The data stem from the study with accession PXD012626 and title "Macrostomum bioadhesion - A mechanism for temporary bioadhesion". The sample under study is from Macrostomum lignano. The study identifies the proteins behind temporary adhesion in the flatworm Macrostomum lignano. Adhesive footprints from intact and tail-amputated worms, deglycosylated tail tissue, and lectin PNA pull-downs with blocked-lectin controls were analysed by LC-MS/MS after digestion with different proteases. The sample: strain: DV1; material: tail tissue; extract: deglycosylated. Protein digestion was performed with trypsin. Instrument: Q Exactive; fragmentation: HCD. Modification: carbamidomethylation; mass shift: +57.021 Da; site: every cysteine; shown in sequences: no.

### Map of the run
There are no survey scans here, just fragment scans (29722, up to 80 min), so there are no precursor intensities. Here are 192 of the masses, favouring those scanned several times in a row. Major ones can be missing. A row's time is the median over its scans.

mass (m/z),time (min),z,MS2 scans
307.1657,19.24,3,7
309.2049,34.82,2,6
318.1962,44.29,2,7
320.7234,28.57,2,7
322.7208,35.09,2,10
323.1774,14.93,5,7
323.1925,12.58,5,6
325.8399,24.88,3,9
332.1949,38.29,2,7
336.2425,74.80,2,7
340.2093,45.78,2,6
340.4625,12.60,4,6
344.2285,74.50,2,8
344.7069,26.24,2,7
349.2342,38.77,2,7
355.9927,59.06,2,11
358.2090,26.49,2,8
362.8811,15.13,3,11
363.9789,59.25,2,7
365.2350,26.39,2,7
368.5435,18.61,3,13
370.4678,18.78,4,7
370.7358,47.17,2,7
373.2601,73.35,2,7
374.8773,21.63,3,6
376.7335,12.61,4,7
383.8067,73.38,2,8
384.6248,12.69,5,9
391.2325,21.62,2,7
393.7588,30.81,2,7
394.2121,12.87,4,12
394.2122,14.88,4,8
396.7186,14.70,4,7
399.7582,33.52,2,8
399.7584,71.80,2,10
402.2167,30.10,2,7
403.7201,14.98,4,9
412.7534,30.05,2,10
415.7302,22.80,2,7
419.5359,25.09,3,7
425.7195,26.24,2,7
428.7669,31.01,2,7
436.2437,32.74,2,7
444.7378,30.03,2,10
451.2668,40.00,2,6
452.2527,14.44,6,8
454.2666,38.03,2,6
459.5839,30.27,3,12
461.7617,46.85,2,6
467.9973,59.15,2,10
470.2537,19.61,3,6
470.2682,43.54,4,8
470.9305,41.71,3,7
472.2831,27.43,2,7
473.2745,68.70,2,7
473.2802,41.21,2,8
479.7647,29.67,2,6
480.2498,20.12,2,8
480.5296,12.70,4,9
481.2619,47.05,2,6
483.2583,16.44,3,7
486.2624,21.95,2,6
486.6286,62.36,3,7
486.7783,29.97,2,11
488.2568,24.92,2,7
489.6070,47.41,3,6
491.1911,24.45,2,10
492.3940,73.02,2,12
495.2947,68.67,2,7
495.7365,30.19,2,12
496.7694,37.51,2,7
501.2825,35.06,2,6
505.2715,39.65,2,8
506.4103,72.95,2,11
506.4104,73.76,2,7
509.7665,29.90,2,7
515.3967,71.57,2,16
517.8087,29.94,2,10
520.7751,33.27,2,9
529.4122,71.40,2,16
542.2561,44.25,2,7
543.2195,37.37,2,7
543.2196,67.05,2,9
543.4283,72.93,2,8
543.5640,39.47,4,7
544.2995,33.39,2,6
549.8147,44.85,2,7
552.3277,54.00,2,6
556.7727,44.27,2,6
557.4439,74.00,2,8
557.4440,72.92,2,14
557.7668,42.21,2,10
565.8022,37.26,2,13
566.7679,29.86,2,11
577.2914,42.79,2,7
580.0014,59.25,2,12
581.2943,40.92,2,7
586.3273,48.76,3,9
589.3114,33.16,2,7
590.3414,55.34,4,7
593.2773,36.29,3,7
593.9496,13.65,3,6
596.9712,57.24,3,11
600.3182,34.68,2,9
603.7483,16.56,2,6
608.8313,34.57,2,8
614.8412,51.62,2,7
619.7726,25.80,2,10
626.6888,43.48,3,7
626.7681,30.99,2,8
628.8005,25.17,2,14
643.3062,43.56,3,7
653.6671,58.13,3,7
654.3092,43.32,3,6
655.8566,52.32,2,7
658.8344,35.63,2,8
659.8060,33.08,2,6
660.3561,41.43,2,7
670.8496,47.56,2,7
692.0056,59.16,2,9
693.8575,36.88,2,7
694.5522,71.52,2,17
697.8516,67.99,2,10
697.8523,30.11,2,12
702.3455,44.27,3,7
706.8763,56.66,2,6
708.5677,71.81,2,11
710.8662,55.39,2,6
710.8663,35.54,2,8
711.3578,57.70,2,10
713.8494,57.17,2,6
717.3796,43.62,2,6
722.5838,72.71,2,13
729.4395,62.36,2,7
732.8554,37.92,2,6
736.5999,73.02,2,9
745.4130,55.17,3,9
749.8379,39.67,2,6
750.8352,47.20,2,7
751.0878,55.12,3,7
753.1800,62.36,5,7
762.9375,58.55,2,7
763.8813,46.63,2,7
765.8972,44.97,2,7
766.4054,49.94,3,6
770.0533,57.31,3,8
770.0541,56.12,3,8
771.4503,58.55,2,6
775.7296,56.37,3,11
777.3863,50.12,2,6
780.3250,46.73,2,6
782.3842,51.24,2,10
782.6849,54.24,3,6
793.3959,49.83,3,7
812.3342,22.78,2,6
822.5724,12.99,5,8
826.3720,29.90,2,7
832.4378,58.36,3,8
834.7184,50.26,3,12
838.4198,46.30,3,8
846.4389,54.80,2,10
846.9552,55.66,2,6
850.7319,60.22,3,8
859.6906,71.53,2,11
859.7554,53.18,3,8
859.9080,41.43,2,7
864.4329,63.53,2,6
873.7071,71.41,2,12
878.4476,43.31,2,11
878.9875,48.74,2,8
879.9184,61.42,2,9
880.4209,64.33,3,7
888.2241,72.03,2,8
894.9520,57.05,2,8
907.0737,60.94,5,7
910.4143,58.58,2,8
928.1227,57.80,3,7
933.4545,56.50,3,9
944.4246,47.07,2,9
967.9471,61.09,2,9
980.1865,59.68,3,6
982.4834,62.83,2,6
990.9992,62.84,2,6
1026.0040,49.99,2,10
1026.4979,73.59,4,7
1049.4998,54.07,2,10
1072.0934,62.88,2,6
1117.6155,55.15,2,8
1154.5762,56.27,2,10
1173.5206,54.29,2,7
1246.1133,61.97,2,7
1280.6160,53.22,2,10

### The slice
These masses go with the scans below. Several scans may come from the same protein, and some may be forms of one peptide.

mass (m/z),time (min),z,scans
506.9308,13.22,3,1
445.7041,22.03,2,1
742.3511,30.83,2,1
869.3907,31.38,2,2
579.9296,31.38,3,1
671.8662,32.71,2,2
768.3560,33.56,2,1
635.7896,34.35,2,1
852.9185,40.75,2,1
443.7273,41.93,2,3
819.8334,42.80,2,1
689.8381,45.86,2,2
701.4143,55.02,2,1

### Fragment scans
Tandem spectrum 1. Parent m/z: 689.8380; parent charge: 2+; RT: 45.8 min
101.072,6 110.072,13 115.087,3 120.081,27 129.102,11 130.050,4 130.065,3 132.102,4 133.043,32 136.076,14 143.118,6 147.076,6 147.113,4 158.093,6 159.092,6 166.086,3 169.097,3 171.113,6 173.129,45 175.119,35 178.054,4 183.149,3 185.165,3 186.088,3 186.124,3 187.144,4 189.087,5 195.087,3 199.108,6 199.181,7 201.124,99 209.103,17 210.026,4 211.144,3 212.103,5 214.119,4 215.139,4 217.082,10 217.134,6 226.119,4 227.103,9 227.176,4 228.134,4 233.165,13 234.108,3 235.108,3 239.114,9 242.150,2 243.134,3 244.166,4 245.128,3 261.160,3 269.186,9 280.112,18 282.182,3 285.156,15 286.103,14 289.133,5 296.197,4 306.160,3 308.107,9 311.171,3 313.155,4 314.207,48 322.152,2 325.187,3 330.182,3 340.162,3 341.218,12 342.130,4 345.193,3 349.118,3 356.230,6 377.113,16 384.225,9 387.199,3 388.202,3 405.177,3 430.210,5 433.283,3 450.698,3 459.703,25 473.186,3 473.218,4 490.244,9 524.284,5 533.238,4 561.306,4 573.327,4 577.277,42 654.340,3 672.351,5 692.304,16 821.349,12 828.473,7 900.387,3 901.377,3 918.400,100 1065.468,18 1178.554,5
Putative IDs: {"SLLFPEDSPSMR": "confident"}
Source protein: EF-hand domain-containing protein (BOX15_Mlig031539g2, A0A267GKA7)
Assignments: 120.081: imm. F, 158.093: y1-17, 173.129: a2, 175.119: y1, 199.108: PE-28 internal, 199.181: LL-28 internal, 201.124: b2, 217.134: FP-28 internal, 227.103: PE internal, 227.176: LL internal, 233.165: LF-28 internal, 245.128: FP internal, 261.160: LF internal, 289.133: y2-17, 296.197: b3-18, 306.160: y2, 314.207: b3, 342.130: PED internal, 450.698: y8-18^2+, 459.703: y8^2+, 473.218: y4-17, 490.244: y4, 533.238: y9^2+, 577.277: y5, 692.304: y6, 821.349: y7, 900.387: y8-18, 901.377: y8-17, 918.400: y8, 1065.468: y9, 1178.554: y10

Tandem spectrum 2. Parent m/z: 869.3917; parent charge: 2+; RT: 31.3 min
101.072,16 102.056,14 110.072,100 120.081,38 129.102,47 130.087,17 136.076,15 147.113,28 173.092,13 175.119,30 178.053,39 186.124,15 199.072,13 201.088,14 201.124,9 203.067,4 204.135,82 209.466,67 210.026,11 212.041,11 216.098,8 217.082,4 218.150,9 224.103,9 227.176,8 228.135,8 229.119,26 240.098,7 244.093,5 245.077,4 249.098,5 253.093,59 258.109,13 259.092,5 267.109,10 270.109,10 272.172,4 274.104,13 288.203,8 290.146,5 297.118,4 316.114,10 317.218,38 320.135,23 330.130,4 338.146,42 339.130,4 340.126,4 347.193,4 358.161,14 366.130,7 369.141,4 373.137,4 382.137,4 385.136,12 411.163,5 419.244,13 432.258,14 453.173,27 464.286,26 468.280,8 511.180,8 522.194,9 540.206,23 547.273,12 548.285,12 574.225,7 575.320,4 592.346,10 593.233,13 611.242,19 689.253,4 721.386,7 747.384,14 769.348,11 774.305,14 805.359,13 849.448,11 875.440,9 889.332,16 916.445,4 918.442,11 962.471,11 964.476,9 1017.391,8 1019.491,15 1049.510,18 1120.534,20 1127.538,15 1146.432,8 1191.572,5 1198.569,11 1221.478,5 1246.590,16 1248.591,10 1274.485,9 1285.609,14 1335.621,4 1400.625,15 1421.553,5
Putative IDs: {"AEHDSAYDQEQFLGK": "confident"}
Source protein: EF-hand domain-containing protein (BOX15_Mlig031539g2, A0A267GKA7)
Assignments: 101.072: imm. Q, 102.056: imm. E, 110.072: imm. H, 120.081: imm. F, 129.102: y1-18, 130.087: y1-17, 136.076: imm. Y, 147.113: y1, 173.092: a2, 186.124: y2-18, 201.088: b2, 203.067: DS internal, 204.135: y2, 216.098: DQ-28 internal, 240.098: QE-18 internal, 244.093: DQ internal, 249.098: EH-18 internal, 253.093: HD internal, 258.109: QE internal, 267.109: EH internal, 274.104: DSA internal, 317.218: y3, 320.135: b3-18, 338.146: b3, 340.126: HDS internal, 373.137: DQE internal, 382.137: EHD internal, 411.163: HDSA internal, 453.173: b4, 464.286: y4, 522.194: b5-18, 540.206: b5, 575.320: y5-17, 592.346: y5, 593.233: b6-18, 611.242: b6, 721.386: y6, 769.348: y13^2+, 774.305: b7, 849.448: y7, 889.332: b8, 964.476: y8, 1017.391: b9, 1127.538: y9, 1146.432: b10, 1198.569: y10, 1274.485: b11, 1285.609: y11, 1400.625: y12, 1421.553: b12

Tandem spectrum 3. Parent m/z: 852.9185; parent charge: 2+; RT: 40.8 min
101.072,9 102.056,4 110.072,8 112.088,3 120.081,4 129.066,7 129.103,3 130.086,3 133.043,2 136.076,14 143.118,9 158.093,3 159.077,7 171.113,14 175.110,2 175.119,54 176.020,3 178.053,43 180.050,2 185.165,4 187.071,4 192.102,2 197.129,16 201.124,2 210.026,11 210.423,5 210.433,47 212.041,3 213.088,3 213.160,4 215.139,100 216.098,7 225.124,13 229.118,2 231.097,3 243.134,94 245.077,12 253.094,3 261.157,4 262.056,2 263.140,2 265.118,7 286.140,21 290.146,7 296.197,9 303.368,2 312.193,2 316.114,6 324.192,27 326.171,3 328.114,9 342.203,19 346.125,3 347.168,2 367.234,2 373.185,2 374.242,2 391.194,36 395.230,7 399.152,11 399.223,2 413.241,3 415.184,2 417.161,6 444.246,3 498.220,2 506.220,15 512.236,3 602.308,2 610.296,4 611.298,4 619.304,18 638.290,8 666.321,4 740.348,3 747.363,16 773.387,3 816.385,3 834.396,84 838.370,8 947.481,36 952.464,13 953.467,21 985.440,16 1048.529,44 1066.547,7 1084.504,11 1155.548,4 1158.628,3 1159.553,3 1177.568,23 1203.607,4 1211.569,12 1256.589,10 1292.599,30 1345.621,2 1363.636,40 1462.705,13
Putative IDs: {"EIVADETISQLDTDR": "confident"}
Source protein: EF-hand domain-containing protein (BOX15_Mlig031539g2, A0A267GKA7)
Assignments: 101.072: imm. Q, 102.056: a1, 112.088: imm. R-17, 143.118: VA-28 internal, 158.093: y1-17, 159.077: AD-28 internal, 171.113: VA internal, 175.119: y1, 185.165: IV-28 internal, 187.071: AD internal, 201.124: IS internal, 213.088: ET-18 internal, 213.160: IV internal, 215.139: a2, 216.098: SQ internal, 225.124: b2-18, 229.118: LD internal, 231.097: ET internal, 243.134: b2, 245.077: DE internal, 286.140: VAD internal, 290.146: y2, 316.114: ADE internal, 324.192: b3-18, 328.114: DET-18 internal, 342.203: b3, 346.125: DET internal, 373.185: y3-18, 391.194: y3, 395.230: b4-18, 399.223: IVAD internal, 413.241: b4, 415.184: VADE internal, 417.161: ADET internal, 506.220: y4, 619.304: y5, 638.290: y11-17^2+, 740.348: b7-18, 747.363: y6, 816.385: y7-18, 834.396: y7, 947.481: y8, 1048.529: y9, 1159.553: y10-18, 1177.568: y10, 1292.599: y11, 1345.621: y12-18, 1363.636: y12, 1462.705: y13

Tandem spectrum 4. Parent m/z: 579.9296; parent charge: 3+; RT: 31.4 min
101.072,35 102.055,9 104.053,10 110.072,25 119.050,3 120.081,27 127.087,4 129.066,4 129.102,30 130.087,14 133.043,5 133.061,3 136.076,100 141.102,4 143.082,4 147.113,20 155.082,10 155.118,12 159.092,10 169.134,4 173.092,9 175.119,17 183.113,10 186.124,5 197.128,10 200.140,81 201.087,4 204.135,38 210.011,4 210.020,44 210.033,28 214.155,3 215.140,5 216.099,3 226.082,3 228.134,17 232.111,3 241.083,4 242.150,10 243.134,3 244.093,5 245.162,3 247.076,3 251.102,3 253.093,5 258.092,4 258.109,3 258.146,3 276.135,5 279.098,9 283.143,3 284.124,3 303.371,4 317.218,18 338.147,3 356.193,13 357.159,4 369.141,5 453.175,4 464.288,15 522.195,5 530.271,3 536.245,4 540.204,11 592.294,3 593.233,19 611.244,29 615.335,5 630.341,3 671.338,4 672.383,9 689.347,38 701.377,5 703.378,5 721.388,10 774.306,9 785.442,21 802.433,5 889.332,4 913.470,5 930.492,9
Same neutral mass as scan 2, at another charge and at about the same time. The peaks in common include scan 2's b6, b7, b8, y1, y2, y3, y4 and y6.
Putative IDs: {"AEHDSAYDQEQFLGK": "confident"}
Source protein: EF-hand domain-containing protein (BOX15_Mlig031539g2, A0A267GKA7)
Assignments: 101.072: imm. Q, 102.055: imm. E, 110.072: imm. H, 120.081: imm. F, 129.102: y1-18, 130.087: y1-17, 136.076: imm. Y, 147.113: y1, 173.092: a2, 186.124: y2-18, 201.087: b2, 204.135: y2, 317.218: y3, 338.147: b3, 453.175: b4, 464.288: y4, 522.195: b5-18, 540.204: b5, 593.233: b6-18, 611.244: b6, 703.378: y6-18, 721.388: y6, 774.306: b7, 889.332: b8

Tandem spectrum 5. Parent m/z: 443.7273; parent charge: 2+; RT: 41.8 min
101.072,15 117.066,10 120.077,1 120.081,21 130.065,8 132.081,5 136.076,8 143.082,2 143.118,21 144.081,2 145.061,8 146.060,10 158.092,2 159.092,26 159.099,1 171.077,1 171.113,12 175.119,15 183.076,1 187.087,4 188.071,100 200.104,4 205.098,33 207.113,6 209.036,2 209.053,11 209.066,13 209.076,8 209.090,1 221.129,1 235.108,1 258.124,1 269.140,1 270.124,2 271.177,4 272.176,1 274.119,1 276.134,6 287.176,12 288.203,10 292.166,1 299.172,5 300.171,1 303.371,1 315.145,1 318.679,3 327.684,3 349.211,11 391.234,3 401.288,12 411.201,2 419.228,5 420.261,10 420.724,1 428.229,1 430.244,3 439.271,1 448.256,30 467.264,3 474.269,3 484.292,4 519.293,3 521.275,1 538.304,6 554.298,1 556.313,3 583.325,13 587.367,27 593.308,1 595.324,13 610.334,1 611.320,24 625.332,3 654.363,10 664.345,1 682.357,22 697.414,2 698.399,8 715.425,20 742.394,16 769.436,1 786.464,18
Putative IDs: unknown
Part of the spectrum fits: VAQWLLR/2 at m/z 443.27, with 171.113: b2, 175.119: y1, 288.203: y2, 299.172: b3, 401.288: y3, 587.367: y4, 715.425: y5, 786.464: y6

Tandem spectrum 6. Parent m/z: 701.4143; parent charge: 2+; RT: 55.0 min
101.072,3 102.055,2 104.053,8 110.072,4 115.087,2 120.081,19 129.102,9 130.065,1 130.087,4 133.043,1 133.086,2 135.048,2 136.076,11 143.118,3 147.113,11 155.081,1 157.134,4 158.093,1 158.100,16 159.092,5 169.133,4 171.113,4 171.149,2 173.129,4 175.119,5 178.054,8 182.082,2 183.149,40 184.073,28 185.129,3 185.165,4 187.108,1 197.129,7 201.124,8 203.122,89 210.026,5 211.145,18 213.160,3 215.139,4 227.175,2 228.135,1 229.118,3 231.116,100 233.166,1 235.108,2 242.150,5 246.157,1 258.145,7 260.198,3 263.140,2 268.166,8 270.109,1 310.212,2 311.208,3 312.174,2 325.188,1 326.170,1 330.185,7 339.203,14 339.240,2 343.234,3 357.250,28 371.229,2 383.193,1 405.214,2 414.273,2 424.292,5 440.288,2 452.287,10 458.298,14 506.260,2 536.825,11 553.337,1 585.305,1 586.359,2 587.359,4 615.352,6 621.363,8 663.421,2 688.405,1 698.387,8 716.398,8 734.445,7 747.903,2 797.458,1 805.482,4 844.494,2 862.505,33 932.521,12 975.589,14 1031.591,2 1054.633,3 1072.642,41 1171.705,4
Putative IDs: {"MVVPLGALYTPLK": "confident"}
Source protein: Protein transport protein SEC23 (BOX15_Mlig001228g11, A0A267G400)
Assignments: 104.053: imm. M, 129.102: y1-18, 130.087: y1-17, 136.076: imm. Y, 143.118: LG-28 internal, 147.113: y1, 157.134: AL-28 internal, 169.133: VP-28 internal, 171.113: LG internal, 183.149: PL-28 internal, 185.129: AL internal, 197.129: VP internal, 203.122: a2, 211.145: PL internal, 231.116: b2, 242.150: LGA internal, 260.198: y2, 268.166: PLG internal, 310.212: VPL internal, 312.174: b3-18, 330.185: b3, 339.203: PLGA internal, 339.240: y3-18, 357.250: y3, 405.214: GALY internal, 440.288: y4-18, 452.287: PLGAL internal, 458.298: y4, 536.825: y10^2+, 586.359: y11^2+, 615.352: PLGALY internal, 621.363: y5, 734.445: y6, 805.482: y7, 844.494: y8-18, 862.505: y8, 975.589: y9, 1054.633: y10-18, 1072.642: y10, 1171.705: y11

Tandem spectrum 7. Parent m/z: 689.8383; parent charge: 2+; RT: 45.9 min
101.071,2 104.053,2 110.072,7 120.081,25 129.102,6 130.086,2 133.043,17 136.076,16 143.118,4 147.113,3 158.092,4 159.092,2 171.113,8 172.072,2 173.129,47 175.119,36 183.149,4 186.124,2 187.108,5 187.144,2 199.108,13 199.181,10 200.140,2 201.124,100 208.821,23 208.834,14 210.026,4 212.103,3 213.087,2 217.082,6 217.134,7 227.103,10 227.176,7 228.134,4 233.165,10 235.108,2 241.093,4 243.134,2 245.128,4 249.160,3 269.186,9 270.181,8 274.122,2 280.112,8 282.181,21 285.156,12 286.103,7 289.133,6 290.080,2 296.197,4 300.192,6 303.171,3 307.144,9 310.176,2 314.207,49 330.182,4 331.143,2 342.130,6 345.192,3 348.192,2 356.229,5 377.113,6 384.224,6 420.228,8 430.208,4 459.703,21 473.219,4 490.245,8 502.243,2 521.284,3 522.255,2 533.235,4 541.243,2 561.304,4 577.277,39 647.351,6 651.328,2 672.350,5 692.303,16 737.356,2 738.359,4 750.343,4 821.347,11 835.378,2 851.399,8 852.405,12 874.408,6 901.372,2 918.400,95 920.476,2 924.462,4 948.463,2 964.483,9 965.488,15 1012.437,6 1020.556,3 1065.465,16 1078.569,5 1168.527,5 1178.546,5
Same precursor as scan 1 and at about the same time. The peaks in common include that scan's y5, y6, y7, y8, y8^2+, y9, y9^2+ and y10.
Putative IDs: {"SLLFPEDSPSMR": "confident"}
Source protein: EF-hand domain-containing protein (BOX15_Mlig031539g2, A0A267GKA7)
Assignments: 104.053: imm. M, 120.081: imm. F, 158.092: y1-17, 173.129: a2, 175.119: y1, 199.108: PE-28 internal, 199.181: LL-28 internal, 201.124: b2, 217.134: FP-28 internal, 227.103: PE internal, 227.176: LL internal, 245.128: FP internal, 289.133: y2-17, 296.197: b3-18, 314.207: b3, 342.130: PED internal, 459.703: y8^2+, 473.219: y4-17, 490.245: y4, 533.235: y9^2+, 577.277: y5, 692.303: y6, 821.347: y7, 901.372: y8-17, 918.400: y8, 1065.465: y9, 1178.546: y10

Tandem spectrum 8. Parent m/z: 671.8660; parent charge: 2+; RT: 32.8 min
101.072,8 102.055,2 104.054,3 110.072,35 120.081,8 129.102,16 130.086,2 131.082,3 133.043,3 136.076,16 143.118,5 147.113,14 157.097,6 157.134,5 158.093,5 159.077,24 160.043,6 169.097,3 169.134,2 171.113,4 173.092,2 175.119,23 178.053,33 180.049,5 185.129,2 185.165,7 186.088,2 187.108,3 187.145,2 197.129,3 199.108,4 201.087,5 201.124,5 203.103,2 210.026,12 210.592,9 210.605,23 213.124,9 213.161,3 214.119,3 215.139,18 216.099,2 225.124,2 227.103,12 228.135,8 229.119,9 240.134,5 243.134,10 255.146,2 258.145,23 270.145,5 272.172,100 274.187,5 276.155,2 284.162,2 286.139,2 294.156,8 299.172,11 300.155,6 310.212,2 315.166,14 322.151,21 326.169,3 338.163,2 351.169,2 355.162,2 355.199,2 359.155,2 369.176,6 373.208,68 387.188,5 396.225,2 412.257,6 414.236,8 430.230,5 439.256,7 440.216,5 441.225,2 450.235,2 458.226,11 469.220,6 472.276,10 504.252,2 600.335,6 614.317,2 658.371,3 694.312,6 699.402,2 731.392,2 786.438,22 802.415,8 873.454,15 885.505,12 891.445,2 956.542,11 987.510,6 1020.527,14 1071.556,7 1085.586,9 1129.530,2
Putative IDs: {"TGVEAVSVQVPEK": "confident"}
Source protein: EF-hand domain-containing protein (BOX15_Mlig031539g2, A0A267GKA7)
Assignments: 101.072: imm. Q, 102.055: imm. E, 129.102: y1-18, 130.086: y1-17, 131.082: a2, 147.113: y1, 159.077: b2, 240.134: b3-18, 258.145: b3, 276.155: y2, 286.139: GVE internal, 300.155: VEA internal, 315.166: SVQ internal, 326.169: VPE internal, 355.199: y3-18, 369.176: b4-18, 373.208: y3, 387.188: b4, 414.236: VSVQ internal, 430.230: a5, 440.216: b5-18, 458.226: b5, 472.276: y4, 600.335: y5, 699.402: y6, 786.438: y7, 885.505: y8, 956.542: y9, 1085.586: y10

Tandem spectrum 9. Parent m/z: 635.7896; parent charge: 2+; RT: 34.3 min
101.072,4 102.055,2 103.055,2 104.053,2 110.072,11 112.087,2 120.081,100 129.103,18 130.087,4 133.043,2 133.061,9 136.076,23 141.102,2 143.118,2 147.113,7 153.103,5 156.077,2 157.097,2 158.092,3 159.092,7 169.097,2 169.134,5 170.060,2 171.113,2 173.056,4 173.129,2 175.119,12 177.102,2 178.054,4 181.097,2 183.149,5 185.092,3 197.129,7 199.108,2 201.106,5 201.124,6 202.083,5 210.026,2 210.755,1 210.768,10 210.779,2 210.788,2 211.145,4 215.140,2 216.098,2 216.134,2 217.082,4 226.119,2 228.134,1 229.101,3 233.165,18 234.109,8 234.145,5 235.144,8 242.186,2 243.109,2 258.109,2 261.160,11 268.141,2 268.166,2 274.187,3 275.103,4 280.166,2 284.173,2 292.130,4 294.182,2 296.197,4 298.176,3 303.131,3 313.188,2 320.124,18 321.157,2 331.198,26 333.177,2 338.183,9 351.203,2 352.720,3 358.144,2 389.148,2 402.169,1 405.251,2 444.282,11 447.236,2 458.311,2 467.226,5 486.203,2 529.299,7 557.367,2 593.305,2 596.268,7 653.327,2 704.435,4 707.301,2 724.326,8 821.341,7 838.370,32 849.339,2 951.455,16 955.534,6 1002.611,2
Putative IDs: {"DGFINQEEYR": "confident"}
Source protein: EF-hand domain-containing protein (BOX15_Mlig031539g2, A0A267GKA7)
Assignments: 101.072: imm. Q, 102.055: imm. E, 112.087: imm. R-17, 120.081: imm. F, 136.076: imm. Y, 158.092: y1-17, 173.056: b2, 175.119: y1, 228.134: IN internal, 233.165: FI-28 internal, 243.109: NQ internal, 258.109: QE internal, 261.160: FI internal, 292.130: a3, 320.124: b3, 321.157: y2-17, 338.183: y2, 467.226: y3, 596.268: y4, 707.301: y5-17, 724.326: y5, 821.341: y6-17, 838.370: y6, 951.455: y7

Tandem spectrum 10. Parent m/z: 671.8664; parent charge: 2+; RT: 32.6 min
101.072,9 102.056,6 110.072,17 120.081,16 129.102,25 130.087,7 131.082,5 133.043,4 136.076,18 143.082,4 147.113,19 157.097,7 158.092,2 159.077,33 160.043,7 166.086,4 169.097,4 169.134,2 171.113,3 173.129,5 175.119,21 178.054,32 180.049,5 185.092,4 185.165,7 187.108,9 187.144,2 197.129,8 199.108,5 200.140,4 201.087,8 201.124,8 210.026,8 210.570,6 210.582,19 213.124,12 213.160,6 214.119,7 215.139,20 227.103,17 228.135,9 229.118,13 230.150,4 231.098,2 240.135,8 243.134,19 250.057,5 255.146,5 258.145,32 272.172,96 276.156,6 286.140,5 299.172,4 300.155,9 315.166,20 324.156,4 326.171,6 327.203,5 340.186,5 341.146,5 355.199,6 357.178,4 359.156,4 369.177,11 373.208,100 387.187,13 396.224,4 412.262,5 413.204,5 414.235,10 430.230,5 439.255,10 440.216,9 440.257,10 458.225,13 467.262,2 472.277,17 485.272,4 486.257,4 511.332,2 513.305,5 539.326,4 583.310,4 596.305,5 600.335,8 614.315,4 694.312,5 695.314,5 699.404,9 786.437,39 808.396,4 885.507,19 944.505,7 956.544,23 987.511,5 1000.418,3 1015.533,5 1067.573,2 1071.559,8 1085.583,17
The same precursor as scan 8 and at about the same time. Recurring here: scan 8's y3, y4, y5, y6, y7, y8, y9 and y10.
Putative IDs: {"TGVEAVSVQVPEK": "confident"}
Source protein: EF-hand domain-containing protein (BOX15_Mlig031539g2, A0A267GKA7)
Assignments: 101.072: imm. Q, 102.056: imm. E, 129.102: y1-18, 130.087: y1-17, 131.082: a2, 147.113: y1, 159.077: b2, 230.150: a3, 240.135: b3-18, 258.145: b3, 276.156: y2, 286.140: GVE internal, 300.155: VEA internal, 315.166: SVQ internal, 326.171: VPE internal, 327.203: VQV internal, 355.199: y3-18, 357.178: GVEA internal, 369.177: b4-18, 373.208: y3, 387.187: b4, 414.235: VSVQ internal, 430.230: a5, 440.216: b5-18, 458.225: b5, 472.277: y4, 583.310: y5-17, 600.335: y5, 699.404: y6, 786.437: y7, 885.507: y8, 956.544: y9, 1067.573: b11, 1085.583: y10

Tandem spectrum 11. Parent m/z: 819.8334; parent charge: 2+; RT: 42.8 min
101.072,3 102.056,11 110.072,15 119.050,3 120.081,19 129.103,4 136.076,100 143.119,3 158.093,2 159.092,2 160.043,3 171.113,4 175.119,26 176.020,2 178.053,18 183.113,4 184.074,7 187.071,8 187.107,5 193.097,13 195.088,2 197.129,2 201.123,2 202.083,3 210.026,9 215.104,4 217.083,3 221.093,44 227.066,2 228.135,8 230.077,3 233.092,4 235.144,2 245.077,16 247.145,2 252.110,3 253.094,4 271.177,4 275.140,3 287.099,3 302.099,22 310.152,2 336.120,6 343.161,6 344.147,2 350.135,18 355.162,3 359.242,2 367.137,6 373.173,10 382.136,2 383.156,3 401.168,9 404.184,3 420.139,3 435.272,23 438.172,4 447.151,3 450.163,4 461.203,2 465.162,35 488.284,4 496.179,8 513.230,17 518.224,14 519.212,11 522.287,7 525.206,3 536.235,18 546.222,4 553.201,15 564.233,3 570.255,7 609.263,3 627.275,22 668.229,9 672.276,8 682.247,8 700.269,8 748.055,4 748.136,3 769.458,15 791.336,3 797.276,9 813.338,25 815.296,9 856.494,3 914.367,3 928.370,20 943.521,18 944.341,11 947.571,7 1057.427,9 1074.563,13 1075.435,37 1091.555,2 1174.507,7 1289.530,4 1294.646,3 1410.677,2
Putative IDs: {"YGEDVFDGEGGHDEL": "confident"}
Source protein: EF-hand domain-containing protein (BOX15_Mlig031539g2, A0A267GKA7)
Assignments: 102.056: imm. E, 110.072: imm. H, 120.081: imm. F, 136.076: imm. Y, 187.071: GE internal, 187.107: DV-28 internal, 193.097: a2, 195.088: GH internal, 215.104: DV internal, 217.083: ED-28 internal, 221.093: b2, 227.066: ED-18 internal, 245.077: ED internal, 247.145: VF internal, 252.110: GGH internal, 253.094: HD internal, 302.099: GED internal, 344.147: EDV internal, 350.135: b3, 367.137: GGHD internal, 382.136: HDE internal, 401.168: GEDV internal, 447.151: b4-18, 465.162: b4, 513.230: y4, 536.235: a5, 546.222: b5-18, 564.233: b5, 570.255: y5, 609.263: y6-18, 627.275: y6, 813.338: y8, 928.370: y9, 1057.427: y10-18, 1075.435: y10, 1174.507: y11, 1289.530: y12

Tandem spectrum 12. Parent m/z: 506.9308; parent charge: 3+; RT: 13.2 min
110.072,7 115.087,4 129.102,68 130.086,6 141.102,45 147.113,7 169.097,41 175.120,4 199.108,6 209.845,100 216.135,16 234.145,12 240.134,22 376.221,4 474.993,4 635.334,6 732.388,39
Putative IDs: {"APAASSSSKPTSAAASK": "fairly confident"}
Source protein: Microtubule-associated protein futsch (BOX15_Mlig021006g1, A0A267FU02)
Assignments: 129.102: y1-18, 130.086: y1-17, 141.102: a2, 147.113: y1, 169.097: b2, 199.108: PT internal, 216.135: y2-18, 234.145: y2, 240.134: b3, 376.221: y4, 635.334: y7, 732.388: y8

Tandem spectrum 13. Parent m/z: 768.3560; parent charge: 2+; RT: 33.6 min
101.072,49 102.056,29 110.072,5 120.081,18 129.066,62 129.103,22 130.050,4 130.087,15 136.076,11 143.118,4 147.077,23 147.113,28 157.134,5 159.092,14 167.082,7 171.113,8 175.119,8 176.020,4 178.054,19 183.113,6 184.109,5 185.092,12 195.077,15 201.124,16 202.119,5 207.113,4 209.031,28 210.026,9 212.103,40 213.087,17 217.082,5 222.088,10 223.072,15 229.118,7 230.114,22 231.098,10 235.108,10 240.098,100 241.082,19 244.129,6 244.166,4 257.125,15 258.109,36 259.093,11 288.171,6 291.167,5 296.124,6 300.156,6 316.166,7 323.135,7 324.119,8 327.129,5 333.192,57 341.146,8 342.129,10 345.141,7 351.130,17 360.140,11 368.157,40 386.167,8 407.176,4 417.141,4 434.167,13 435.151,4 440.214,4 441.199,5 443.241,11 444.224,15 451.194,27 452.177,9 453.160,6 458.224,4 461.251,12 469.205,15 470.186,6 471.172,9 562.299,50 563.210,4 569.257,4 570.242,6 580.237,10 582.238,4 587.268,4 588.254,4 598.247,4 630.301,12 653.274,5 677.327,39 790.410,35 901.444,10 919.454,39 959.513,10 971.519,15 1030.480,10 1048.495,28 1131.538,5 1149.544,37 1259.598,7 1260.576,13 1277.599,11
Putative IDs: {"EQQTEELDTQWK at M+1": "confident"}
Source protein: EF-hand domain-containing protein (BOX15_Mlig031539g2, A0A267GKA7)
Assignments: 101.072: imm. Q, 102.056: a1, 129.103: y1-18, 130.087: y1-17, 147.113: y1, 159.092: imm. W, 201.124: LD-28 internal, 213.087: TE-18 internal, 217.082: DT internal, 229.118: LD internal, 230.114: a2, 231.098: TE internal, 240.098: b2-18, 241.082: b2-17, 257.125: QQ internal, 258.109: b2, 259.093: EE internal, 316.166: y2-17, 327.129: DTQ-18 internal, 333.192: y2, 342.129: TEE-18 internal, 345.141: DTQ internal, 360.140: TEE internal, 368.157: b3-18, 386.167: b3, 443.241: y3-18, 444.224: y3-17, 458.224: LDTQ internal, 461.251: y3, 469.205: b4-18, 470.186: b4-17, 562.299: y4, 598.247: b5-18, 630.301: y10-18^2+, 677.327: y5, 790.410: y6, 901.444: y7-18, 919.454: y7, 1030.480: y8-18, 1048.495: y8, 1131.538: y9-18, 1149.544: y9, 1259.598: y10-18, 1260.576: y10-17, 1277.599: y10

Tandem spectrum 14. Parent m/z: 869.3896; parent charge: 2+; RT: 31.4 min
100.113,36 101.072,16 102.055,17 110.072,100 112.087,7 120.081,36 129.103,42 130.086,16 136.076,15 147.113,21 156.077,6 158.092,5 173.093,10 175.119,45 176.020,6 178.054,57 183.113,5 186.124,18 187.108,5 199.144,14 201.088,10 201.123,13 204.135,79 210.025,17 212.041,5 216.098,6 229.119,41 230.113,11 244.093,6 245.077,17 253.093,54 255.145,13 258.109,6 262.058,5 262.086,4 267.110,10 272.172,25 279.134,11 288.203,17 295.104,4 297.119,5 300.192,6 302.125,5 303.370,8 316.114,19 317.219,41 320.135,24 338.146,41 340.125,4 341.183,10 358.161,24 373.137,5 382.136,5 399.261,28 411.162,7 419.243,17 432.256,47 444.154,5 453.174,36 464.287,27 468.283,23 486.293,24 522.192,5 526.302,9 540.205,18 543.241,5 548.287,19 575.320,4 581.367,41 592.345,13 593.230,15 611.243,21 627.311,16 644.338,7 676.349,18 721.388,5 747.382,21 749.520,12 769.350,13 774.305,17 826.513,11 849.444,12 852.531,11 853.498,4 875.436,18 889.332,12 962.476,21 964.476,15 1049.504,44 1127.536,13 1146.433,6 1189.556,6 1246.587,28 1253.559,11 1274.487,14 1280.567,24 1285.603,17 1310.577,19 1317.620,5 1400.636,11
Same neutral mass as scan 4, at another charge and at about the same time. Recurring here: scan 4's b6, b7, b8, y1, y2, y3, y4 and y6.
Putative IDs: {"AEHDSAYDQEQFLGK": "confident"}
Source protein: EF-hand domain-containing protein (BOX15_Mlig031539g2, A0A267GKA7)
Assignments: 101.072: imm. Q, 102.055: imm. E, 110.072: imm. H, 120.081: imm. F, 129.103: y1-18, 130.086: y1-17, 136.076: imm. Y, 147.113: y1, 173.093: a2, 186.124: y2-18, 187.108: y2-17, 201.088: b2, 204.135: y2, 300.192: y3-17, 317.219: y3, 320.135: b3-18, 338.146: b3, 340.125: HDS internal, 373.137: DQE internal, 382.136: EHD internal, 411.162: HDSA internal, 453.174: b4, 464.287: y4, 522.192: b5-18, 540.205: b5, 575.320: y5-17, 592.345: y5, 593.230: b6-18, 611.243: b6, 721.388: y6, 769.350: y13^2+, 774.305: b7, 849.444: y7, 889.332: b8, 964.476: y8, 1127.536: y9, 1146.433: b10, 1274.487: b11, 1285.603: y11, 1400.636: y12

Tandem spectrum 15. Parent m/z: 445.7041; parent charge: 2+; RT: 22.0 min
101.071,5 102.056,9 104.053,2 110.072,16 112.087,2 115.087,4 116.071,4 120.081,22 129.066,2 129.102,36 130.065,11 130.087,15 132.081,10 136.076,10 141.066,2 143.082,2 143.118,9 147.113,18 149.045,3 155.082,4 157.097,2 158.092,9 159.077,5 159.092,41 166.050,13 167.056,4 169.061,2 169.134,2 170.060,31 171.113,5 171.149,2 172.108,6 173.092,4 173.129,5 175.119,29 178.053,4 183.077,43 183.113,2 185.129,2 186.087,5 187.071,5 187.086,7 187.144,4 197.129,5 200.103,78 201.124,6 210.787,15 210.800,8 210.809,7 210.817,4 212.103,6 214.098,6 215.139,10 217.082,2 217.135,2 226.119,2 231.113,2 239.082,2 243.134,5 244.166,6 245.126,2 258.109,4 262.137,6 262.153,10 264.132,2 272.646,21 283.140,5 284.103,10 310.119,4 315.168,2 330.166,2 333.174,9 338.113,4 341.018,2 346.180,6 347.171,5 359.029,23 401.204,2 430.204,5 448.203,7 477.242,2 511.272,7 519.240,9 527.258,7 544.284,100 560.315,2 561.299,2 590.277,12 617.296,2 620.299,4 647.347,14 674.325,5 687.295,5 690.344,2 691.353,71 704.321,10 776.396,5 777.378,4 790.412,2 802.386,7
Putative IDs: {"WNAADADK": "fairly confident"}
Source protein: EF-hand domain-containing protein (BOX15_Mlig031539g2, A0A267GKA7)
Assignments: 129.102: y1-18, 130.087: y1-17, 147.113: y1, 159.092: imm. W, 262.137: y2, 284.103: b2-17, 315.168: y3-18, 333.174: y3, 448.203: y4, 519.240: y5, 590.277: y6, 687.295: y7-17, 704.321: y7

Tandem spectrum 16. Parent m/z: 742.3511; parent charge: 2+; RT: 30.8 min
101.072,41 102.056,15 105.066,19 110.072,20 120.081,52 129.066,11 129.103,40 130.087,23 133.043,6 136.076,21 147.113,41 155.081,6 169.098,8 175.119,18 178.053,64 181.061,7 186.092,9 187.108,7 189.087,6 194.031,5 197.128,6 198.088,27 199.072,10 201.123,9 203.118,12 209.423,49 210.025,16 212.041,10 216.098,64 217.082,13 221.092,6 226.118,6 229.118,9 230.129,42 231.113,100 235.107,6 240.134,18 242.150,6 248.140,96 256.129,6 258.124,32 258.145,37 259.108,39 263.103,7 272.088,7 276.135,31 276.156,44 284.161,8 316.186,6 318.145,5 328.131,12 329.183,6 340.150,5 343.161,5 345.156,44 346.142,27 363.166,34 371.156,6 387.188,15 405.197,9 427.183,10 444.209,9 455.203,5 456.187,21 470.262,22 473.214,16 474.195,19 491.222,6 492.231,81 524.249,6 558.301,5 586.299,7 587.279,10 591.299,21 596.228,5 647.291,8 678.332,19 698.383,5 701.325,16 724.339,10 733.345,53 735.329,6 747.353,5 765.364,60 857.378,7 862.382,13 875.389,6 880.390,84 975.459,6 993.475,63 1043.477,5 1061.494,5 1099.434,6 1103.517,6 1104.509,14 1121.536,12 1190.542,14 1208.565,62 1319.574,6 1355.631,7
Putative IDs: {"QFSQLDSSVSEEK": "confident"}
Source protein: EF-hand domain-containing protein (BOX15_Mlig031539g2, A0A267GKA7)
Assignments: 101.072: a1, 102.056: imm. E, 120.081: imm. F, 129.103: y1-18, 130.087: y1-17, 147.113: y1, 169.098: SV-18 internal, 187.108: SV internal, 189.087: SE-28 internal, 198.088: SQ-18 internal, 199.072: SE-18 internal, 201.123: LD-28 internal, 216.098: SQ internal, 217.082: SE internal, 229.118: LD internal, 235.107: FS internal, 242.150: QL internal, 248.140: a2, 258.124: b2-18, 258.145: y2-18, 259.108: b2-17, 276.135: b2, 276.156: y2, 329.183: SQL internal, 345.156: b3-18, 346.142: b3-17, 363.166: b3, 387.188: y3-18, 405.197: y3, 444.209: SQLD internal, 473.214: b4-18, 474.195: b4-17, 491.222: b4, 492.231: y4, 586.299: b5-18, 587.279: b5-17, 591.299: y5, 678.332: y6, 701.325: b6-18, 733.345: precursor-18^2+, 747.353: y7-18, 765.364: y7, 862.382: y8-18, 875.389: b8-18, 880.390: y8, 993.475: y9, 1061.494: b10-18, 1103.517: y10-18, 1104.509: y10-17, 1121.536: y10, 1190.542: b11-18, 1319.574: b12-18, 1355.631: y12

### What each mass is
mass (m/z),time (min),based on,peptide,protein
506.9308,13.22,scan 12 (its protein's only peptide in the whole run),APAASSSSKPTSAAASK,Microtubule-associated protein futsch (A0A267FU02) (rests on one peptide)
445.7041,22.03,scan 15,WNAADADK,EF-hand domain-containing protein (A0A267GKA7)
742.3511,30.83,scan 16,QFSQLDSSVSEEK,EF-hand domain-containing protein (A0A267GKA7)
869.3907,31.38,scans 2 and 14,AEHDSAYDQEQFLGK,EF-hand domain-containing protein (A0A267GKA7)
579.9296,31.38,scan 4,AEHDSAYDQEQFLGK,EF-hand domain-containing protein (A0A267GKA7)
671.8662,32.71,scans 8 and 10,TGVEAVSVQVPEK,EF-hand domain-containing protein (A0A267GKA7)
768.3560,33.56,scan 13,EQQTEELDTQWK at M+1,EF-hand domain-containing protein (A0A267GKA7)
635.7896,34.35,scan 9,DGFINQEEYR,EF-hand domain-containing protein (A0A267GKA7)
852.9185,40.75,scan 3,EIVADETISQLDTDR,EF-hand domain-containing protein (A0A267GKA7)
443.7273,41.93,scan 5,not assigned,-
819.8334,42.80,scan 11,YGEDVFDGEGGHDEL,EF-hand domain-containing protein (A0A267GKA7)
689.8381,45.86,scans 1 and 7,SLLFPEDSPSMR,EF-hand domain-containing protein (A0A267GKA7)
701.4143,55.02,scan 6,MVVPLGALYTPLK,Protein transport protein SEC23 (A0A267G400)

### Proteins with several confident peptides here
- Scans 1, 2, 3, 4, 7, 8, 9, 10, 11, 13, 14, 15 and 16: 9 peptides of EF-hand domain-containing protein (BOX15_Mlig031539g2, A0A267GKA7). These scans cover residues 79-93, 98-110, 142-153, 197-209, 232-276 and 380-394 of its 394 residues.